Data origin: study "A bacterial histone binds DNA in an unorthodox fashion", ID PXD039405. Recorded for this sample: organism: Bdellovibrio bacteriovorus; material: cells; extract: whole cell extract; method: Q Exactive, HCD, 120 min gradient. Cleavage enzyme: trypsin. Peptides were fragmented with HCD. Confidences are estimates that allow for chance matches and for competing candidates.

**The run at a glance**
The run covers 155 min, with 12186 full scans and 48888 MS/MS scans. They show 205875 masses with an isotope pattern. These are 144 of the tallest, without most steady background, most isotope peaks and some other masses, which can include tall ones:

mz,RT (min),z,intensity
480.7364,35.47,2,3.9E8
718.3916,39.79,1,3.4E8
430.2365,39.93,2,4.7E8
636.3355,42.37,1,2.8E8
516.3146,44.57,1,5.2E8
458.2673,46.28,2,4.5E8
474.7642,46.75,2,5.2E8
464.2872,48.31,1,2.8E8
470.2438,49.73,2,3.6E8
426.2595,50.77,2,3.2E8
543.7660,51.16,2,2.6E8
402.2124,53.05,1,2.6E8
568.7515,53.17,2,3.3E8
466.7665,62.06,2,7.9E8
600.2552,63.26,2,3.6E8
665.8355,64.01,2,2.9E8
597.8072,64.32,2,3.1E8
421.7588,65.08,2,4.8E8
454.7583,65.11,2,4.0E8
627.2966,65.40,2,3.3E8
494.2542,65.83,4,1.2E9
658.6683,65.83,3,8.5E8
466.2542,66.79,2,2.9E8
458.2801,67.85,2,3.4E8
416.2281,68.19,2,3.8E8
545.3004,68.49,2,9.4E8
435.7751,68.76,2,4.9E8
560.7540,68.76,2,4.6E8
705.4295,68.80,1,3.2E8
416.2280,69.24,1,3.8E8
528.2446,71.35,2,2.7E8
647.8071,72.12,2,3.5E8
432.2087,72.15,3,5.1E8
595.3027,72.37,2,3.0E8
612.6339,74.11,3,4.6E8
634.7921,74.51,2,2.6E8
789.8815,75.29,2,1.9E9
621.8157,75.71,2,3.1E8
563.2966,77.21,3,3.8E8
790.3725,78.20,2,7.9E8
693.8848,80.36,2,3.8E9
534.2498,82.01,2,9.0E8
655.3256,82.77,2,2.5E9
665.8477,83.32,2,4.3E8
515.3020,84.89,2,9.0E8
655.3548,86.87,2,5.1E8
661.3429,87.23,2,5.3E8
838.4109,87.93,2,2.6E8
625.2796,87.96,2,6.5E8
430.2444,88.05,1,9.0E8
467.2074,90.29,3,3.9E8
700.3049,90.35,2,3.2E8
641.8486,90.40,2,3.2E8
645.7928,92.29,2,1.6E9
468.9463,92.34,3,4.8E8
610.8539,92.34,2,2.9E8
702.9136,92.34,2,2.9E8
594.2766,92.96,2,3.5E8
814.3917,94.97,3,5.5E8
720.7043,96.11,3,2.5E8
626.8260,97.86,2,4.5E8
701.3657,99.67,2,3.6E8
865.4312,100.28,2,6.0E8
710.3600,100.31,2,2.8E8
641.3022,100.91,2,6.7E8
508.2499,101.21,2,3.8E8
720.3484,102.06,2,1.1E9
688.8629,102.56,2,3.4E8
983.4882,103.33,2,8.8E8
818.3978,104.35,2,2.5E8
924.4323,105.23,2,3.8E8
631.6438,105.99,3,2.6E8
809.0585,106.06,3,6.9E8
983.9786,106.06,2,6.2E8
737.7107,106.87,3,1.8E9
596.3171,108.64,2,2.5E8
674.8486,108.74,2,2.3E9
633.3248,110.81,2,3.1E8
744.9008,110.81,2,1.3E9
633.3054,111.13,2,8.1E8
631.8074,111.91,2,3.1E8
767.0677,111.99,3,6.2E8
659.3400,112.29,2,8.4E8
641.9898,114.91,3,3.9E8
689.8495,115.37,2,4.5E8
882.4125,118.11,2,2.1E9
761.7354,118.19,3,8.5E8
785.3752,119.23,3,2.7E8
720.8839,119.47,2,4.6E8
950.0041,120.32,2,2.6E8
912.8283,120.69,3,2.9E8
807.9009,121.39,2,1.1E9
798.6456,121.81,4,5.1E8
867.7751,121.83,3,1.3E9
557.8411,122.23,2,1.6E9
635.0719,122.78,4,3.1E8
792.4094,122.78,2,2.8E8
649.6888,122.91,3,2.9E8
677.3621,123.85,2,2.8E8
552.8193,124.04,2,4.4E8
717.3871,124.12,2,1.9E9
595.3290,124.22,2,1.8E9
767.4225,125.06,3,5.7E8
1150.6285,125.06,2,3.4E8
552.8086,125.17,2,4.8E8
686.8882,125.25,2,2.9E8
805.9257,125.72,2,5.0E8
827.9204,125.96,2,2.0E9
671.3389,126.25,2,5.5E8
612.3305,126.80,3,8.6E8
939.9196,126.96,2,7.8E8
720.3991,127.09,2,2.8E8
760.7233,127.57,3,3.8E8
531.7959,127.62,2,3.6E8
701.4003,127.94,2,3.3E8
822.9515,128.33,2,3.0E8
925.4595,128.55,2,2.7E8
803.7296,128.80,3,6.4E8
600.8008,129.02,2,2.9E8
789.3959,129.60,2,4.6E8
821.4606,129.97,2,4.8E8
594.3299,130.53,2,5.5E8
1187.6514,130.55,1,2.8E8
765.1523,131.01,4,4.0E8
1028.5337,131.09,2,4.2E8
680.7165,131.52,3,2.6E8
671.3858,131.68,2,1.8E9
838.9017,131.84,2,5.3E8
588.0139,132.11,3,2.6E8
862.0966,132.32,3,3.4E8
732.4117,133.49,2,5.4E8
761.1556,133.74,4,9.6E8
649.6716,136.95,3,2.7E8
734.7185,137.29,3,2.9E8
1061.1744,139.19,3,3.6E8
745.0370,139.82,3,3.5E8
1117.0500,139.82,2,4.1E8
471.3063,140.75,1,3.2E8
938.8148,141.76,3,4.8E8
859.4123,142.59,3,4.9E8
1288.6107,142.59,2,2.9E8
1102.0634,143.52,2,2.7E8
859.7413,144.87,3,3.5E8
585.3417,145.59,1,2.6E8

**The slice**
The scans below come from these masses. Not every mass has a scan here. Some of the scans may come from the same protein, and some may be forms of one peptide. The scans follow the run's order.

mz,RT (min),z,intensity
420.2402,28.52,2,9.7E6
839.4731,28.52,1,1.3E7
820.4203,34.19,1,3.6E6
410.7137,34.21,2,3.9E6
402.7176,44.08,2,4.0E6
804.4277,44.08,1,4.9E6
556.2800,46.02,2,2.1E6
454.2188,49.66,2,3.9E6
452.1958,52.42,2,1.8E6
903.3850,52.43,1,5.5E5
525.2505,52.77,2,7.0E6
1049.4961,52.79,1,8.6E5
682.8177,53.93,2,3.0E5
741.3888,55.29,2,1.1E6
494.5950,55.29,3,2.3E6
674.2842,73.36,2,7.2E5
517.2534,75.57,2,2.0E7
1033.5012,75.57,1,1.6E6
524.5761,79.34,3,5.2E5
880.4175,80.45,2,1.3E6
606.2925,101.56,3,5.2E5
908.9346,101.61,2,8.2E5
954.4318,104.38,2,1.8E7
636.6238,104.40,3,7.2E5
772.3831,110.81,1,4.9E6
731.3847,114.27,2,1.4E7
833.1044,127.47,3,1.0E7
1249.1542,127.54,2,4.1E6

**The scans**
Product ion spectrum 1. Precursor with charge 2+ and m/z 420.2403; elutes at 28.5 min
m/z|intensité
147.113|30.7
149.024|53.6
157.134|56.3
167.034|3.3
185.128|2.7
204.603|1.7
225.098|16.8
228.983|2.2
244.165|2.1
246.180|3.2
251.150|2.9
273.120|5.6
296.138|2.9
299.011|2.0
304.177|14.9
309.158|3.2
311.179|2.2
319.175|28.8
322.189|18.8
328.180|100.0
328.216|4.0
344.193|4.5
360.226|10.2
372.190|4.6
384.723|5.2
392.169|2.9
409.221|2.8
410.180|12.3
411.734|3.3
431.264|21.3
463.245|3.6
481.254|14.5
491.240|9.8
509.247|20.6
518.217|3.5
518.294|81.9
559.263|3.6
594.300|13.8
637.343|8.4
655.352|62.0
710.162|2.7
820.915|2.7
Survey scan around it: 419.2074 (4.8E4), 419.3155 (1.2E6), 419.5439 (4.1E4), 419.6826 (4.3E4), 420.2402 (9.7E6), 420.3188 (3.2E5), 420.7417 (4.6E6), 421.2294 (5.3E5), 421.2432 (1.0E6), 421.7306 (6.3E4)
Peak assignments:
- 147.11: y1 +K
- 246.18: y2 +V
- 360.23: y4 +GG
- 431.26: y5 +A
- 518.29: y6 +S
- 655.35: y7 +H
- 328.18: y7^2
- 384.72: y8^2 +I
- 185.13: b2 +AI
- 322.19: b3 +H
- 409.22: b4 +S
- 594.30: b7 +AGG
- 637.34: y7-H2O
- 319.18: y7-H2O^2
- 304.18: b3-H2O
- 157.13: a2
- 225.10: HS internal
- 251.15: IH internal
- 273.12: SAGG internal
- 296.14: HSA internal
Candidates, best first:
1. AIHSAGGVK, 0.99
From: Regulator protein pilR (pilR, Q6MMW0)

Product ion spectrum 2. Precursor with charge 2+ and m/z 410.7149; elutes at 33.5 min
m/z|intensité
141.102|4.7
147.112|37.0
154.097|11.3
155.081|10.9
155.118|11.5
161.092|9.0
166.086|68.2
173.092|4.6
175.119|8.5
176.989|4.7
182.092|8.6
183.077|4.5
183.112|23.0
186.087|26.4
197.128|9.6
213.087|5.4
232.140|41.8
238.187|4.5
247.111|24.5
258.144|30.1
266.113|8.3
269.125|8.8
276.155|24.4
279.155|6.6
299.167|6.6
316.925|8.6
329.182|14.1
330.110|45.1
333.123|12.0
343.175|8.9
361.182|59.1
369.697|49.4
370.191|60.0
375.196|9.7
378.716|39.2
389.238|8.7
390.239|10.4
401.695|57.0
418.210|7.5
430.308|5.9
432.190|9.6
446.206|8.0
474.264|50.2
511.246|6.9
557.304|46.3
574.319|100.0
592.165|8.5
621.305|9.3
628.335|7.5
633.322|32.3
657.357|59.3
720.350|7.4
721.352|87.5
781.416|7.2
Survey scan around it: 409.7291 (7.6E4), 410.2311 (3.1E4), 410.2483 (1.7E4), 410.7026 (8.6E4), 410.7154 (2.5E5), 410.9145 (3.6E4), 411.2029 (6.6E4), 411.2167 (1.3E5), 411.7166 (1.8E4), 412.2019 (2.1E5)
Peak assignments:
- 147.11: y1 +K
- 276.16: y2 +E
- 389.24: y3 +I
- 574.32: y5 +GQ
- 721.35: y6 +M(ox)
- 361.18: y6^2
- 247.11: b2 +VM(ox)
- 432.19: b4 +GQ
- 258.14: y2-H2O
- 279.16: y5-NH3^2
- 657.36: y6-CH4SO
- 329.18: y6-CH4SO^2
- 183.11: b2-CH4SO
- 378.72: prec-CH4SO^2
- 333.12: M(ox)GQ internal
- 446.21: M(ox)GQI internal
Candidates, best first:
1. VM(ox)GQIEK, 0.99
From: Regulator protein pilR (pilR, Q6MMW0)

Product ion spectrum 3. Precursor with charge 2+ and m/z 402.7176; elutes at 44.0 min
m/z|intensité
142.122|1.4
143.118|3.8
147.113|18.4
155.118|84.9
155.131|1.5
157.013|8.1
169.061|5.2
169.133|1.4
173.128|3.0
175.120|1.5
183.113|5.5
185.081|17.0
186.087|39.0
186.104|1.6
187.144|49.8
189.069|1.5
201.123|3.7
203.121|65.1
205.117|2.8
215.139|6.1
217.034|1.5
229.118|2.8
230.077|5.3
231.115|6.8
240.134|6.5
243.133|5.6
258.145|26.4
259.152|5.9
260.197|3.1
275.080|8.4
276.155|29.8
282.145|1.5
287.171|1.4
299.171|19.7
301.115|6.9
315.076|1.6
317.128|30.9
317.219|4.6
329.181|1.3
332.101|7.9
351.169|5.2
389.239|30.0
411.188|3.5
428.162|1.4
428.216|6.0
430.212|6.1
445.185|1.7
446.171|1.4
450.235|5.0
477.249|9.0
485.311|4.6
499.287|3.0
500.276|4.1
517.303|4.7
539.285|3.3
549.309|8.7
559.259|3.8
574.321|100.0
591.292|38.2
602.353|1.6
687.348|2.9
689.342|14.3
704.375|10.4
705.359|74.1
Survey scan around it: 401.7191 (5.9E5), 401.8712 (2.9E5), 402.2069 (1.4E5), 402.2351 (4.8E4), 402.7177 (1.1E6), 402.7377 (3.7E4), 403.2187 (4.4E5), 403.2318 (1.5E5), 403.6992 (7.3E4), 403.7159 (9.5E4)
Relative to scan 2, this peptide measures about 15.99 Da lighter. Recurring here: that scan's y1, y2, y3 and y5. Shifted by that mass: that scan's b2 to 231.12, y6 to 705.36.
Peak assignments:
- 147.11: y1 +K
- 276.16: y2 +E
- 389.24: y3 +I
- 259.15: y4^2 +Q
- 574.32: y5 +G
- 705.36: y6 +M
- 231.12: b2 +VM
- 258.15: y2-H2O
- 499.29: y4-H2O
- 500.28: y4-NH3
- 687.35: y6-H2O
- 203.12: a2
- 186.09: GQ internal
- 189.07: MG internal
- 215.14: IE-CO internal
- 243.13: IE internal
- 299.17: GQI internal
- 317.13: MGQ internal
- 428.22: GQIE internal
- 430.21: MGQI internal
Candidates, best first:
1. VMGQIEK, 0.99
From: Regulator protein pilR (pilR, Q6MMW0)

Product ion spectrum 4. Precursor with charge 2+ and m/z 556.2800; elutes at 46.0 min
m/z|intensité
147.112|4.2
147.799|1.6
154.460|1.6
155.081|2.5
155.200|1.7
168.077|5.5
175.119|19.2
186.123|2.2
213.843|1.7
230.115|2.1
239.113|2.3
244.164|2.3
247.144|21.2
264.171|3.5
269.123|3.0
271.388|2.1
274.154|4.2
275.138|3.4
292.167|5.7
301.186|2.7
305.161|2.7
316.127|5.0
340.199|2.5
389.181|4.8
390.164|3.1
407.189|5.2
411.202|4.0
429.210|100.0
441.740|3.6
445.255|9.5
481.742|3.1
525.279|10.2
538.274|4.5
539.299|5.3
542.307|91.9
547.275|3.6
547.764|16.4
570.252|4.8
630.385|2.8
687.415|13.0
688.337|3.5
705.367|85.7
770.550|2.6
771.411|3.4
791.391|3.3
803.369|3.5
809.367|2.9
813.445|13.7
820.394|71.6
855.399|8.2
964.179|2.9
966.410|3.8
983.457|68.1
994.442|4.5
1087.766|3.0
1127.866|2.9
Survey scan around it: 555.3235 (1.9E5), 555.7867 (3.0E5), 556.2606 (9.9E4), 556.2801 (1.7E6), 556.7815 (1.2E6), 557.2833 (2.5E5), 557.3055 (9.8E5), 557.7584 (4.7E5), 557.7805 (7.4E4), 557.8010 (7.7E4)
Peak assignments:
- 175.12: y1 +R
- 445.26: y4 +GNV
- 542.31: y5 +P
- 705.37: y6 +Y
- 820.39: y7 +D
- 983.46: y8 +Y
- 292.17: b2 +KY
- 407.19: b3 +D
- 570.25: b4 +Y
- 525.28: y5-NH3
- 688.34: y6-NH3
- 803.37: y7-NH3
- 274.15: b2-H2O
- 275.14: b2-NH3
- 389.18: b3-H2O
- 390.16: b3-NH3
- 264.17: a2
- 547.28: prec-H2O^2
- 547.76: prec-NH3^2
- 155.08: PG internal
- 269.12: PGN internal
Candidates, best first:
1. KYDYPGNVR, 0.99
From: Regulator protein pilR (pilR, Q6MMW0)

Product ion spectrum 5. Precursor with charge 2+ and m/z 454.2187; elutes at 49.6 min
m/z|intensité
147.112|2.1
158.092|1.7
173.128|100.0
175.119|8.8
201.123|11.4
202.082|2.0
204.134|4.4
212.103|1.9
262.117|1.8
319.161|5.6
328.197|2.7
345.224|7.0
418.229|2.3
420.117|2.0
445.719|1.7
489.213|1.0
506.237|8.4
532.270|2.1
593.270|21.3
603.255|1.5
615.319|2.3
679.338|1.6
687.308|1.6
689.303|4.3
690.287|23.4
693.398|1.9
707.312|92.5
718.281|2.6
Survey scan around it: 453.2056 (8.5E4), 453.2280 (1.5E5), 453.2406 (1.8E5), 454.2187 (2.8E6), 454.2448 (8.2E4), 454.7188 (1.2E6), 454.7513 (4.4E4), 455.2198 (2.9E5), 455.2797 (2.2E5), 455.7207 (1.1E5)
Peak assignments:
- 175.12: y1 +R
- 506.24: y4 +MEA
- 593.27: y5 +S
- 202.08: b2 +SN
- 158.09: y1-NH3
- 489.21: y4-NH3
Candidates, best first:
1. SNLSMEAR, 0.80
From: Serine esterase (AZI85_00895, A0A150WVQ8), if the peptide is right

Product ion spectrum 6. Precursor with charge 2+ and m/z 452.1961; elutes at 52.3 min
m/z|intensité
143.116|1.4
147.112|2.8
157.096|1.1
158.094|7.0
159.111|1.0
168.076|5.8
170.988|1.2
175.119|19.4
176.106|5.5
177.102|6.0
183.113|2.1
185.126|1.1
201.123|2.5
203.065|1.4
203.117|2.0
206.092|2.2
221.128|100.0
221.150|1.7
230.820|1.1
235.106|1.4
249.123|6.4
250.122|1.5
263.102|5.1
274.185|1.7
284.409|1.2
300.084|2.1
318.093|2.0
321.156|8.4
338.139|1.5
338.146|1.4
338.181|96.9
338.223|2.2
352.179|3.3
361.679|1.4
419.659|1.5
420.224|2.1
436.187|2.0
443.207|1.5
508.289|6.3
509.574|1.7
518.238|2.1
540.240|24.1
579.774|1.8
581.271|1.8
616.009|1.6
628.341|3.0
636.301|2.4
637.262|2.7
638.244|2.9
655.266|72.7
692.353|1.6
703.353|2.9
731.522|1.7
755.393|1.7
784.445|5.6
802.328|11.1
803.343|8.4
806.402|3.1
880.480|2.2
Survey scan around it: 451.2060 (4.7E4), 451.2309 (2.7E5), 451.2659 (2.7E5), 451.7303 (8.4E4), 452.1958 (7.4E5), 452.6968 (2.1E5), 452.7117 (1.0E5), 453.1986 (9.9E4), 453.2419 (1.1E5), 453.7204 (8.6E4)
Peak assignments:
- 175.12: y1 +R
- 338.18: y2 +Y
- 540.24: y4 +SD
- 655.27: y5 +D
- 802.33: y6 +F
- 249.12: b2 +TF
- 158.09: y1-NH3
- 321.16: y2-NH3
- 637.26: y5-H2O
- 638.24: y5-NH3
- 221.13: a2
- 203.07: DS internal
- 235.11: FD-CO internal
- 263.10: FD internal
- 300.08: DSD-H2O internal
- 318.09: DSD internal
Candidates, best first:
1. TFDSDYR, 0.99
From: Pilus assembly protein (Bd0115, Q6MRG9)

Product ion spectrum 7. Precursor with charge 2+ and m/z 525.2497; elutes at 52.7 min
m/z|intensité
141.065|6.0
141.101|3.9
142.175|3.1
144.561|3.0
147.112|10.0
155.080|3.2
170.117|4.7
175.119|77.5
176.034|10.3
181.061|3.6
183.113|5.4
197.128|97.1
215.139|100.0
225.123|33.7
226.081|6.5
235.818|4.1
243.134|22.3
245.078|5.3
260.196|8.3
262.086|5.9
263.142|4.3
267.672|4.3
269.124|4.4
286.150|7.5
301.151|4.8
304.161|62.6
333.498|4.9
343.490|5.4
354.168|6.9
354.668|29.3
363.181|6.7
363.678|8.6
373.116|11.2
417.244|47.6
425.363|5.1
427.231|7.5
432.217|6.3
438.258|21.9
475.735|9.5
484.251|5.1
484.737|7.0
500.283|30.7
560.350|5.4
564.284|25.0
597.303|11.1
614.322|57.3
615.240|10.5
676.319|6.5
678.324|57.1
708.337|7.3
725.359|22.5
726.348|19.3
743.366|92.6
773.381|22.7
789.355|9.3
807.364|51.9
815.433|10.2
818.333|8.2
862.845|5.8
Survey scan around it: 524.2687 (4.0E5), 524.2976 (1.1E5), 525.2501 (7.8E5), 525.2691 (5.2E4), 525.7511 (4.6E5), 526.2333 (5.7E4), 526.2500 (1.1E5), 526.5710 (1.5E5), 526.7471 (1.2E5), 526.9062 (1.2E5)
Peak assignments:
- 175.12: y1 +R
- 304.16: y2 +E
- 417.24: y3 +I
- 564.28: y4 +M(ox)
- 678.32: y5 +N
- 807.36: y6 +E
- 243.13: b2 +EL
- 286.15: y2-H2O
- 500.28: y4-CH4SO
- 614.32: y5-CH4SO
- 743.37: y6-CH4SO
- 789.36: y6-H2O
- 225.12: b2-H2O
- 354.17: b3-H2O
- 615.24: b5-H2O
- 215.14: a2
- 262.09: NM(ox) internal
Candidates, best first:
1. ELENM(ox)IER, 0.99
From: Regulator protein pilR (pilR, Q6MMW0)

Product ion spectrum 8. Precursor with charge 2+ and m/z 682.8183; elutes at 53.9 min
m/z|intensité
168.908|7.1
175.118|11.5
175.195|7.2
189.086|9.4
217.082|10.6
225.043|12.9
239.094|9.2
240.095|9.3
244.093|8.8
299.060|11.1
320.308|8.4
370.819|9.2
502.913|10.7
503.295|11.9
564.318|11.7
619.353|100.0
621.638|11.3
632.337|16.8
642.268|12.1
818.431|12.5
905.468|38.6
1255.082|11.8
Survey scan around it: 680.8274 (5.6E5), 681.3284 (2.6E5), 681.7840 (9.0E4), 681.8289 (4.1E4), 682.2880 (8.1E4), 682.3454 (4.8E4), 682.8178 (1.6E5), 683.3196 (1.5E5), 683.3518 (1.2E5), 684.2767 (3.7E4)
Peak assignments:
- 175.12: y1 +R
- 503.30: y4 +SLQ
- 632.34: y5 +E
- 818.43: y7 +SV
- 905.47: y8 +S
- 217.08: b2 +SE
- 189.09: a2
Candidates, best first:
1. SEDQSSVESLQR, 0.99
From: histidine kinase (Bd2838, Q6MJE0)

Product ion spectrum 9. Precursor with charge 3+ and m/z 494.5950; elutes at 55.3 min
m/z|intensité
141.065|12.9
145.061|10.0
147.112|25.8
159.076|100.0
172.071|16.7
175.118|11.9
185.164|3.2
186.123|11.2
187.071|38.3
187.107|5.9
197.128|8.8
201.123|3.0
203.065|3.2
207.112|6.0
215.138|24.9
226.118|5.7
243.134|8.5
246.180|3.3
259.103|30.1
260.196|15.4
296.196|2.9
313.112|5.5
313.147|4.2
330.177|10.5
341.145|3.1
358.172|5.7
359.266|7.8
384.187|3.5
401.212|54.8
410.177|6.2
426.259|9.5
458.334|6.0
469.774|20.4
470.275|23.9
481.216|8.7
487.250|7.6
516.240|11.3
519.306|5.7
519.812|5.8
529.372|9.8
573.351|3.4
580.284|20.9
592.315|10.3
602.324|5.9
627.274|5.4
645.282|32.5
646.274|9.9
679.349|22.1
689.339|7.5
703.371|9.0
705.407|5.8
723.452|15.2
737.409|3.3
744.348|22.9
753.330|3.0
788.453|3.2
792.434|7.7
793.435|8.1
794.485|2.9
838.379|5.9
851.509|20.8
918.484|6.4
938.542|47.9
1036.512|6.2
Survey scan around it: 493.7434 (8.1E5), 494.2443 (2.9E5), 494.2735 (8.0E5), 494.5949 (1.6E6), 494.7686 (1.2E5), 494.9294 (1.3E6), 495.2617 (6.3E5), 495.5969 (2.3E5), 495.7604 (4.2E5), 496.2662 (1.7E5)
Peak assignments:
- 147.11: y1 +K
- 260.20: y2 +I
- 359.27: y3 +V
- 458.33: y4 +V
- 529.37: y5 +A
- 723.45: y7 +GH
- 794.49: y8 +A
- 851.51: y9 +G
- 426.26: y9^2
- 938.54: y10 +S
- 469.77: y10^2
- 519.31: y11^2 +V
- 187.07: b2 +DA
- 313.11: b4-H2O
- 159.08: a2
- 259.10: SGN internal
- 358.17: SGNV internal
- 470.28: y10^2 isotope
- 519.81: y11^2 isotope
Candidates, best first:
1. DASGNVSGAGHAVVIK, 0.99
From: Peptidase C1A papain C-terminal domain-containing protein (Bd0084, Q6MRJ5)
Apparently also in the isolation window: ELVEDPER, charge 2, m/z 493.74; its peaks: y1 175.12, b2 243.13, y3 401.21, y4 516.24, y5 645.28, y6 744.35

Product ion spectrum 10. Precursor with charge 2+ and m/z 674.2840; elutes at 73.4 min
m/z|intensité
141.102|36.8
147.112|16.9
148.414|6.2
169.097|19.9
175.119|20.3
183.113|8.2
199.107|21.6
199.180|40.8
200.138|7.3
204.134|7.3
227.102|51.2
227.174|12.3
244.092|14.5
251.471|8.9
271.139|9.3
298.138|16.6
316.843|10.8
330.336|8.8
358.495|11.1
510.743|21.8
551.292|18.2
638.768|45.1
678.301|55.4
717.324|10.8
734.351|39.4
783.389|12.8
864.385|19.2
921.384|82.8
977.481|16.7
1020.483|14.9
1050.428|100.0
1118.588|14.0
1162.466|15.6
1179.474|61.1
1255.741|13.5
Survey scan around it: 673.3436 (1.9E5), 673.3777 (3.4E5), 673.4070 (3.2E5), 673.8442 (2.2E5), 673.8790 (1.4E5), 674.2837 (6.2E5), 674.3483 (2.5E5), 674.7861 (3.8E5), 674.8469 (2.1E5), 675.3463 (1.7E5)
Peak assignments:
- 175.12: y1 +R
- 678.30: y5
- 921.38: y8 +GAD
- 1050.43: y9 +E
- 1179.47: y10 +E
- 638.77: y11^2 +P
- 169.10: b2 +AP
- 298.14: b3 +E
- 141.10: a2
- 199.11: PE-CO internal
- 227.10: PE internal
- 244.09: GAD internal
Candidates, best first:
1. APEEGADGEMWR, 0.99
From: Peptidase C1A papain C-terminal domain-containing protein (Bd0084, Q6MRJ5)

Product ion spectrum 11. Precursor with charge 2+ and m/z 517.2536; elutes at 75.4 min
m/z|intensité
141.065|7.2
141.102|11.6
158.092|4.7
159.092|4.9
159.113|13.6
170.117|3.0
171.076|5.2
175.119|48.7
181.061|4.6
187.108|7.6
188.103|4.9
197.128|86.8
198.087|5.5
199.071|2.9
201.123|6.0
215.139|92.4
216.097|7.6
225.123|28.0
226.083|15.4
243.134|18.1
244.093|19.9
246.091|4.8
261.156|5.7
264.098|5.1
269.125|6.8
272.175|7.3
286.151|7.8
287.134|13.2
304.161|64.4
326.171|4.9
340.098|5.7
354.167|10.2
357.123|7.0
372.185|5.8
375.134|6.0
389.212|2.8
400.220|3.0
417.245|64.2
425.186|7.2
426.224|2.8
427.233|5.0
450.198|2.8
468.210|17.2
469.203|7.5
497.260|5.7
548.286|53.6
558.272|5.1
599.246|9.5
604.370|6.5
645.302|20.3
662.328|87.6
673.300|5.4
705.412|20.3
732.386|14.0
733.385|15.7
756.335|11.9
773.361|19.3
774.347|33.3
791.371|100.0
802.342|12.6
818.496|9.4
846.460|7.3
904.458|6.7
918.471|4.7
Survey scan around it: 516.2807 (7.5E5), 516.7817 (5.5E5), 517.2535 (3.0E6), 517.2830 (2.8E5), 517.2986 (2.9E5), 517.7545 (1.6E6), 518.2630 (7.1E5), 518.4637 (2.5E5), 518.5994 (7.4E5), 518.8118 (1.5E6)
Relative to scan 7, the neutral mass is about 15.99 Da lighter. The peaks in common include scan 7's b2, y1, y2 and y3. Moved by the same mass: scan 7's y4 to 548.29, y5 to 662.33, y6 to 791.37.
Peak assignments:
- 175.12: y1 +R
- 304.16: y2 +E
- 417.25: y3 +I
- 548.29: y4 +M
- 662.33: y5 +N
- 791.37: y6 +E
- 904.46: y7 +L
- 243.13: b2 +EL
- 158.09: y1-NH3
- 286.15: y2-H2O
- 287.13: y2-NH3
- 400.22: y3-NH3
- 645.30: y5-NH3
- 773.36: y6-H2O
- 774.35: y6-NH3
- 225.12: b2-H2O
- 354.17: b3-H2O
- 468.21: b4-H2O
- 599.25: b5-H2O
- 215.14: a2
- 216.10: EN-CO internal
- 226.08: EN-H2O internal
- 244.09: EN internal
- 246.09: NM internal
- 357.12: ENM-H2O internal
- 375.13: ENM internal
Candidates, best first:
1. ELENMIER, 0.99
From: Regulator protein pilR (pilR, Q6MMW0)
Apparently also in the isolation window: LWTEIQGGK, charge 2, m/z 516.28; its peaks: y3 261.16, y4 389.21, y7 732.39, y8 918.47

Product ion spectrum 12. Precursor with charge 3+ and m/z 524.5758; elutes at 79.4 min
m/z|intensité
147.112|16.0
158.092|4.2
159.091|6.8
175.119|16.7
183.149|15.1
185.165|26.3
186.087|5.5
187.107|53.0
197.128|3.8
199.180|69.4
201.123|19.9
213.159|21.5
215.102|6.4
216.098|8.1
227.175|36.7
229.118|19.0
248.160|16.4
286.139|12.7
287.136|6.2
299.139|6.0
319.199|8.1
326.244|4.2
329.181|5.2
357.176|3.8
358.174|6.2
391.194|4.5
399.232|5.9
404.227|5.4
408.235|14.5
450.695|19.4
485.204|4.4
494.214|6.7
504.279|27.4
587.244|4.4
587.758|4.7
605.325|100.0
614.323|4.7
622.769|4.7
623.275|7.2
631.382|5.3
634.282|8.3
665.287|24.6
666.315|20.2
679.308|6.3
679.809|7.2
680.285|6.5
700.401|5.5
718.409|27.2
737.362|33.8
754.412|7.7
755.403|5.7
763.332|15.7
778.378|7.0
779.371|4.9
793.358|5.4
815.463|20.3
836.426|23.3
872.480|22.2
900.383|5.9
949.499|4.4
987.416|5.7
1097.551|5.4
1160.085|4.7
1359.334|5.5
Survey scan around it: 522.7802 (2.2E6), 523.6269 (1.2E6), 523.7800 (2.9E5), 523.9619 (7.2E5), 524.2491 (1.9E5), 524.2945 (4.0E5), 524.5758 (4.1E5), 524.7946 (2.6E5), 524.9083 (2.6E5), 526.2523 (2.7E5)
Peak assignments:
- 175.12: y1 +R
- 634.28: y5
- 763.33: y6 +E
- 900.38: y7 +H
- 450.70: y7^2
- 987.42: y8 +S
- 494.21: y8^2
- 587.24: y9^2 +W
- 622.77: y10^2 +A
- 679.31: y11^2 +L
- 215.10: b2 +DV
- 158.09: y1-NH3
- 485.20: y8-H2O^2
- 187.11: a2
- 159.09: imm(W)
- 623.28: y10^2 isotope
- 679.81: y11^2 isotope
Candidates, best first:
1. DVLAWSHEDESQR, 0.99
From: histidine kinase (Bd2838, Q6MJE0)

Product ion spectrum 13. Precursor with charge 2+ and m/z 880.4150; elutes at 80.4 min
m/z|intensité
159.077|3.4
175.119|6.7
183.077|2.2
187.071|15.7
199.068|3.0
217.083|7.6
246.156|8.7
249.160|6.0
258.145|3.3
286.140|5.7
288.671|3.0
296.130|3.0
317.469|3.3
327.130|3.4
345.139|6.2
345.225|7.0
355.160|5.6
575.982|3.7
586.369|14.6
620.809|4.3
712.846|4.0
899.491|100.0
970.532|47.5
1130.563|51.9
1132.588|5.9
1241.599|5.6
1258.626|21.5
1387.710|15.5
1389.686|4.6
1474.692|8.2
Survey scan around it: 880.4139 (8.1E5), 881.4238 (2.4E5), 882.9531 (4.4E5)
Peak assignments:
- 175.12: y1 +R
- 246.16: y2 +A
- 345.23: y3 +V
- 586.37: y5 +QI
- 899.49: y8 +PTD
- 970.53: y9 +A
- 1130.56: y10 +C(cam)
- 1258.63: y11 +Q
- 1474.69: y13 +SE
- 187.07: b2 +DA
- 286.14: b3 +V
- 1241.60: y11-NH3
- 620.81: y11-H2O^2
- 355.16: b4-H2O
- 159.08: a2
- 258.15: a3
- 217.08: SE internal
- 327.13: SEQ-H2O internal
- 345.14: SEQ internal
Candidates, best first:
1. DAVSEQC(cam)APTDQIVAR, 0.99
From: Peptidase C1A papain C-terminal domain-containing protein (Bd0084, Q6MRJ5)

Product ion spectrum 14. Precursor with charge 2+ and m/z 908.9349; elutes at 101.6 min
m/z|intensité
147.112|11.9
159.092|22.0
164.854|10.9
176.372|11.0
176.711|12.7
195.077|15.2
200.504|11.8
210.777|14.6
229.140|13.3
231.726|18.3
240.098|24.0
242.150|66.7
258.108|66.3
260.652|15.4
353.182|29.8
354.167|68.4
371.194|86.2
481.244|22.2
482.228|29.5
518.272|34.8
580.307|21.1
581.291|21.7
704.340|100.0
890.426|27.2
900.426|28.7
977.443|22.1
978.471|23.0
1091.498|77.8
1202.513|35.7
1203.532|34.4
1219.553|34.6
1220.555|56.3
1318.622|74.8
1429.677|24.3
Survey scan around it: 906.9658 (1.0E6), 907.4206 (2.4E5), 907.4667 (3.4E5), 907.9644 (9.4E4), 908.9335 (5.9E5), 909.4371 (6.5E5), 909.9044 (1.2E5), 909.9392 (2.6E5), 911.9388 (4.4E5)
Peak assignments:
- 147.11: y1 +K
- 518.27: y4 +GWQ
- 704.34: y6 +GE
- 890.43: y7 +W
- 977.44: y8 +S
- 1091.50: y9 +N
- 1219.55: y10 +Q
- 1318.62: y11 +V
- 258.11: b2 +QE
- 371.19: b3 +L
- 1202.51: y10-NH3
- 1429.68: y12-NH3
- 240.10: b2-H2O
- 353.18: b3-H2O
- 354.17: b3-NH3
- 481.24: b4-H2O
- 482.23: b4-NH3
- 580.31: b5-H2O
- 581.29: b5-NH3
- 900.43: prec-NH3^2
- 242.15: LQ internal
- 159.09: imm(W)
Candidates, best first:
1. QELQVQNSWGEGWQK, 0.99
From: Peptidase C1A papain C-terminal domain-containing protein (Bd0084, Q6MRJ5)

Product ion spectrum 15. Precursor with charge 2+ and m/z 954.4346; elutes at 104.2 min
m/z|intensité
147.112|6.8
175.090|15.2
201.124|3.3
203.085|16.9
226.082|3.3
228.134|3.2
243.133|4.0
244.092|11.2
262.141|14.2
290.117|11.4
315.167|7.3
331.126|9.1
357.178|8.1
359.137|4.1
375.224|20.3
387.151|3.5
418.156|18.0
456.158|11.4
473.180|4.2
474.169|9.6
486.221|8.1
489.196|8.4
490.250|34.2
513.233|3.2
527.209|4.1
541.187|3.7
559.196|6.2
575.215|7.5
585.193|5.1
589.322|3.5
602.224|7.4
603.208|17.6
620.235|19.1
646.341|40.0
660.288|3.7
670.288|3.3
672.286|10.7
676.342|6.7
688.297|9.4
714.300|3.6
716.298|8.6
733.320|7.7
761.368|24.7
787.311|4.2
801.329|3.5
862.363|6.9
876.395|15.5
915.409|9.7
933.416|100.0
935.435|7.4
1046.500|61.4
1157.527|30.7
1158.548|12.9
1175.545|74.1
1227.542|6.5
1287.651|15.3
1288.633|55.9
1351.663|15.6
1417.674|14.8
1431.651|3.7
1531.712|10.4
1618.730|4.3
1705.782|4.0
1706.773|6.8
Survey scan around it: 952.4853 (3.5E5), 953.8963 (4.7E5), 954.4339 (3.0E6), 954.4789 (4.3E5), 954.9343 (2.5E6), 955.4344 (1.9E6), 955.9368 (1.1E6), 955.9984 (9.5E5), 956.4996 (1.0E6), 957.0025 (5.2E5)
Peak assignments:
- 147.11: y1 +K
- 262.14: y2 +D
- 375.22: y3 +L
- 490.25: y4 +D
- 589.32: y5 +V
- 646.34: y6 +G
- 761.37: y7 +D
- 876.40: y8 +D
- 933.42: y9 +G
- 1046.50: y10 +I
- 1175.55: y11 +E
- 1288.63: y12 +I
- 1417.67: y13 +E
- 1531.71: y14 +N
- 1705.78: y16 +SS
- 203.09: b2 +MA
- 290.12: b3 +S
- 620.24: b6 +SNE
- 733.32: b7 +I
- 862.36: b8 +E
- 915.41: y9-H2O
- 1157.53: y11-H2O
- 359.14: b4-H2O
- 473.18: b5-H2O
- 474.17: b5-NH3
- 602.22: b6-H2O
- 603.21: b6-NH3
- 716.30: b7-NH3
- 175.09: a2
- 226.08: NE-H2O internal
- 243.13: EI internal
- 244.09: NE internal
- 331.13: SNE internal
- 357.18: NEI internal
- 387.15: DDGV internal
- 418.16: SSNE internal
- 486.22: NEIE internal
- 1706.77: y16 isotope
Candidates, best first:
1. MASSNEIEIGDDGVDLDK, 0.99
From: Regulator protein pilR (pilR, Q6MMW0)

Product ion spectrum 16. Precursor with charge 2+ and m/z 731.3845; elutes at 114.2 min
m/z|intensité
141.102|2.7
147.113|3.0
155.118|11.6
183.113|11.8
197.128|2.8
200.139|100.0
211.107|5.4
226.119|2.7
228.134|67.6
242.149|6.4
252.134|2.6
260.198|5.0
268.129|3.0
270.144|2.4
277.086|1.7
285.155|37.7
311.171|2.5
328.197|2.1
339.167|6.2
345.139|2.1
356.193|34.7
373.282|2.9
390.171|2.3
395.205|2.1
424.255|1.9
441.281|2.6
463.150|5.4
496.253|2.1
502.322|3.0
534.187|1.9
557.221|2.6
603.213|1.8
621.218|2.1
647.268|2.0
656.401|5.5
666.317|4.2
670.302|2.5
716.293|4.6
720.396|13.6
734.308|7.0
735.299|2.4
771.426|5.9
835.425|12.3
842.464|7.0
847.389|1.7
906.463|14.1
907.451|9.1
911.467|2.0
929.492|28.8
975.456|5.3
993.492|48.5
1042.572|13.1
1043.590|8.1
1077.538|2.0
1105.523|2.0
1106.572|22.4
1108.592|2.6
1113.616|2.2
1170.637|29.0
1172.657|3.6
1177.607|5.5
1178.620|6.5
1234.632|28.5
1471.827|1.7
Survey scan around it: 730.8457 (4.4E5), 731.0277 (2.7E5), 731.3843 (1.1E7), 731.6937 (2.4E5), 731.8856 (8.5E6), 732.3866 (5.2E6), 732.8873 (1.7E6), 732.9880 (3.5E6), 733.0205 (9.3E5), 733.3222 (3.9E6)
Peak assignments:
- 147.11: y1 +K
- 260.20: y2 +L
- 373.28: y3 +I
- 502.32: y4 +E
- 720.40: y6 +AM(ox)
- 835.43: y7 +D
- 906.46: y8 +A
- 993.49: y9 +S
- 1106.57: y10 +I
- 1177.61: y11 +A
- 1234.63: y12 +G
- 228.13: b2 +NI
- 285.16: b3 +G
- 356.19: b4 +A
- 656.40: y6-CH4SO
- 771.43: y7-CH4SO
- 842.46: y8-CH4SO
- 929.49: y9-CH4SO
- 1042.57: y10-CH4SO
- 1113.62: y11-CH4SO
- 1170.64: y12-CH4SO
- 211.11: b2-NH3
- 268.13: b3-NH3
- 339.17: b4-NH3
- 200.14: a2
- 328.20: a4
- 242.15: IGA internal
- 277.09: M(ox)E internal
- 345.14: SADA internal
- 390.17: M(ox)EI internal
- 463.15: DAM(ox)E internal
- 1178.62: y11 isotope
Candidates, best first:
1. NIGAISADAM(ox)EILK, 0.99
From: Regulator protein pilR (pilR, Q6MMW0)

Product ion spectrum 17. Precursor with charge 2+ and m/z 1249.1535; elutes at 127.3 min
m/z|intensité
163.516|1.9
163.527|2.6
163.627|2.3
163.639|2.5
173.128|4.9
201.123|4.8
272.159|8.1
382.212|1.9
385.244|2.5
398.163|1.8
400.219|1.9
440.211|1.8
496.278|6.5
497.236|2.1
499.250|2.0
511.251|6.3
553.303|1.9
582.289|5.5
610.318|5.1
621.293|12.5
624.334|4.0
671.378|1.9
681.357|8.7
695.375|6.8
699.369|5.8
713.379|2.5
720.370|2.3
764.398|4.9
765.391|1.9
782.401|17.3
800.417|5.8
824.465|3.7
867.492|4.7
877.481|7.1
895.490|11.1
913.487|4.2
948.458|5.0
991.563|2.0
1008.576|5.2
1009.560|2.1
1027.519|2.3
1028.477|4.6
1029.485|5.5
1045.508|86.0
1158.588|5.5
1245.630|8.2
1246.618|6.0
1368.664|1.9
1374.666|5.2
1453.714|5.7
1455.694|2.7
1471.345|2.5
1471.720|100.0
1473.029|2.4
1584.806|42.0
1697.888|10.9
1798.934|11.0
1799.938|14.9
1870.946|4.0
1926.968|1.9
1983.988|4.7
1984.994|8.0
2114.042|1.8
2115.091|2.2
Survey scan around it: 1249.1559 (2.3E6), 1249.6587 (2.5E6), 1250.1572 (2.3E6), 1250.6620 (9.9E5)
Peak assignments:
- 621.29: y6
- 720.37: y7 +V
- 948.46: y9 +PM
- 1045.51: y10 +P
- 1158.59: y11 +L
- 1245.63: y12 +S
- 1374.67: y13 +E
- 1471.72: y14 +P
- 1584.81: y15 +L
- 1697.89: y16 +I
- 1798.93: y17 +T
- 1926.97: y19 +GA
- 1983.99: y20 +G
- 201.12: b2 +TV
- 272.16: b3 +A
- 385.24: b4 +L
- 699.37: b8
- 800.42: b9 +T
- 913.49: b10 +I
- 1027.52: y10-H2O
- 1028.48: y10-NH3
- 1453.71: y14-H2O
- 496.28: b5-H2O
- 553.30: b6-H2O
- 610.32: b7-H2O
- 681.36: b8-H2O
- 782.40: b9-H2O
- 895.49: b10-H2O
- 1008.58: b11-H2O
- 173.13: a2
- 1029.49: y10-NH3 isotope
- 1799.94: y17 isotope
- 1984.99: y20 isotope
Candidates, best first:
1. TVALEGGATILPESLPPMVNTSSGR, 0.99
From: Regulator protein pilR (pilR, Q6MMW0)

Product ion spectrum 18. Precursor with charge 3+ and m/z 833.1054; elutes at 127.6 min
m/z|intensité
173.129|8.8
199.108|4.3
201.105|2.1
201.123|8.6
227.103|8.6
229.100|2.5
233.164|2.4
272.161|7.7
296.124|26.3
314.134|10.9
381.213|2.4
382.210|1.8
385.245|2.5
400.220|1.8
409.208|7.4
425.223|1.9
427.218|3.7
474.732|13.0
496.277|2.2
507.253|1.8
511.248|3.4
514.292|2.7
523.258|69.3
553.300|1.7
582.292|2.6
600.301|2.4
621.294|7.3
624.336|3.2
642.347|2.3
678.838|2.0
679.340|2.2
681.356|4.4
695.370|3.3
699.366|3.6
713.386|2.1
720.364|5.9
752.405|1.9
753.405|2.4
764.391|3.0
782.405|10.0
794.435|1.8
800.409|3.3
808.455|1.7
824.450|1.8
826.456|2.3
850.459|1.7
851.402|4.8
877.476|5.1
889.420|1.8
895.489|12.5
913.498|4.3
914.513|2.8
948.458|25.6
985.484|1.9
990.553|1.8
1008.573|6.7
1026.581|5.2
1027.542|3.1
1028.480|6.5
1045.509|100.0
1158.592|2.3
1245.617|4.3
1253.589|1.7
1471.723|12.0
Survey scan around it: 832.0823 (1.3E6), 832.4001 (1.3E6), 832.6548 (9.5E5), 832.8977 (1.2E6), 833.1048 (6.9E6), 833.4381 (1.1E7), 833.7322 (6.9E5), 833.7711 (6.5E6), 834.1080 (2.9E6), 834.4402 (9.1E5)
Same neutral mass as scan 17, in a different charge state and at about the same time. Recurring here: scan 17's b10, y6, y7, y9, y10, y11, y12 and y14.
Peak assignments:
- 507.25: y5
- 621.29: y6 +N
- 720.36: y7 +V
- 851.40: y8 +M
- 948.46: y9 +P
- 474.73: y9^2
- 1045.51: y10 +P
- 523.26: y10^2
- 1158.59: y11 +L
- 1245.62: y12 +S
- 1471.72: y14 +PE
- 201.12: b2 +TV
- 272.16: b3 +A
- 385.25: b4 +L
- 514.29: b5 +E
- 699.37: b8 +GGA
- 800.41: b9 +T
- 913.50: b10 +I
- 1026.58: b11 +L
- 1028.48: y10-NH3
- 678.84: y13-H2O^2
- 496.28: b5-H2O
- 553.30: b6-H2O
- 681.36: b8-H2O
- 782.41: b9-H2O
- 895.49: b10-H2O
- 1008.57: b11-H2O
- 173.13: a2
- 199.11: PE-CO internal
- 201.11: PM-CO internal
- 227.10: PE internal
- 229.10: PM internal
- 296.12: PES-H2O internal
- 314.13: PES internal
- 425.22: PPMV internal
- 427.22: LPES internal
- 679.34: y13-H2O^2 isotope
Candidates, best first:
1. TVALEGGATILPESLPPMVNTSSGR, 0.98
From: Regulator protein pilR (pilR, Q6MMW0)

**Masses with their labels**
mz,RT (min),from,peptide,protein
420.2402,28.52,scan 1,AIHSAGGVK,pilR
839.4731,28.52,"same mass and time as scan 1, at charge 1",AIHSAGGVK,pilR
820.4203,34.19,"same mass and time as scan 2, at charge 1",VM(ox)GQIEK,pilR
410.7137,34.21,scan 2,VM(ox)GQIEK,pilR
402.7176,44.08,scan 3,VMGQIEK,pilR
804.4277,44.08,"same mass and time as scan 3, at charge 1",VMGQIEK,pilR
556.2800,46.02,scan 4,KYDYPGNVR,pilR
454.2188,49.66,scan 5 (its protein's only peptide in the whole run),SNLSMEAR (uncertain),"Serine esterase (A0A150WVQ8), if the peptide is right (rests on one peptide)"
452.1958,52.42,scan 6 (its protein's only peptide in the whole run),TFDSDYR,Pilus assembly protein (Q6MRG9) (rests on one peptide)
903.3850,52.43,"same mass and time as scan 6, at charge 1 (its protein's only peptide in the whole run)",TFDSDYR,Pilus assembly protein (Q6MRG9) (rests on one peptide)
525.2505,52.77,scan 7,ELENM(ox)IER,pilR
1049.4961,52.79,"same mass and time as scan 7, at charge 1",ELENM(ox)IER,pilR
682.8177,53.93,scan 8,SEDQSSVESLQR,histidine kinase (Q6MJE0)
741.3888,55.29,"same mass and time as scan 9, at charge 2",DASGNVSGAGHAVVIK,Peptidase C1A papain C-terminal domain-containing protein (Q6MRJ5)
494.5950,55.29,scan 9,DASGNVSGAGHAVVIK,Peptidase C1A papain C-terminal domain-containing protein (Q6MRJ5)
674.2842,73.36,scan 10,APEEGADGEMWR,Peptidase C1A papain C-terminal domain-containing protein (Q6MRJ5)
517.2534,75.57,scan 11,ELENMIER,pilR
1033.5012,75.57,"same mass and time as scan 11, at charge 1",ELENMIER,pilR
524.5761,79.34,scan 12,DVLAWSHEDESQR,histidine kinase (Q6MJE0)
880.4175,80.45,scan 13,DAVSEQC(cam)APTDQIVAR,Peptidase C1A papain C-terminal domain-containing protein (Q6MRJ5)
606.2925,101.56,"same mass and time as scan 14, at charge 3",QELQVQNSWGEGWQK,Peptidase C1A papain C-terminal domain-containing protein (Q6MRJ5)
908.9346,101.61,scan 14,QELQVQNSWGEGWQK,Peptidase C1A papain C-terminal domain-containing protein (Q6MRJ5)
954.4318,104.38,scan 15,MASSNEIEIGDDGVDLDK,pilR
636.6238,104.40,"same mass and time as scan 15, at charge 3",MASSNEIEIGDDGVDLDK,pilR
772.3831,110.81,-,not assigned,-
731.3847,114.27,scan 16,NIGAISADAM(ox)EILK,pilR
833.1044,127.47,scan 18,TVALEGGATILPESLPPMVNTSSGR,pilR
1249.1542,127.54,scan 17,TVALEGGATILPESLPPMVNTSSGR,pilR

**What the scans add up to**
- Scans 1, 2, 3, 4, 7, 11, 15, 16, 17 and 18: 7 peptides of Regulator protein pilR (pilR, Q6MMW0). These scans cover residues 339-394, 396-420 and 426-434 of its 468 residues.
- Scans 8 and 12: 2 peptides of histidine kinase (Bd2838, Q6MJE0). These scans cover residues 388-399 and 413-425 of its 572 residues.
- Scans 9, 10, 13 and 14: 4 peptides of Peptidase C1A papain C-terminal domain-containing protein (Bd0084, Q6MRJ5). These scans cover residues 102-113, 136-151, 300-315 and 329-343 of its 373 residues.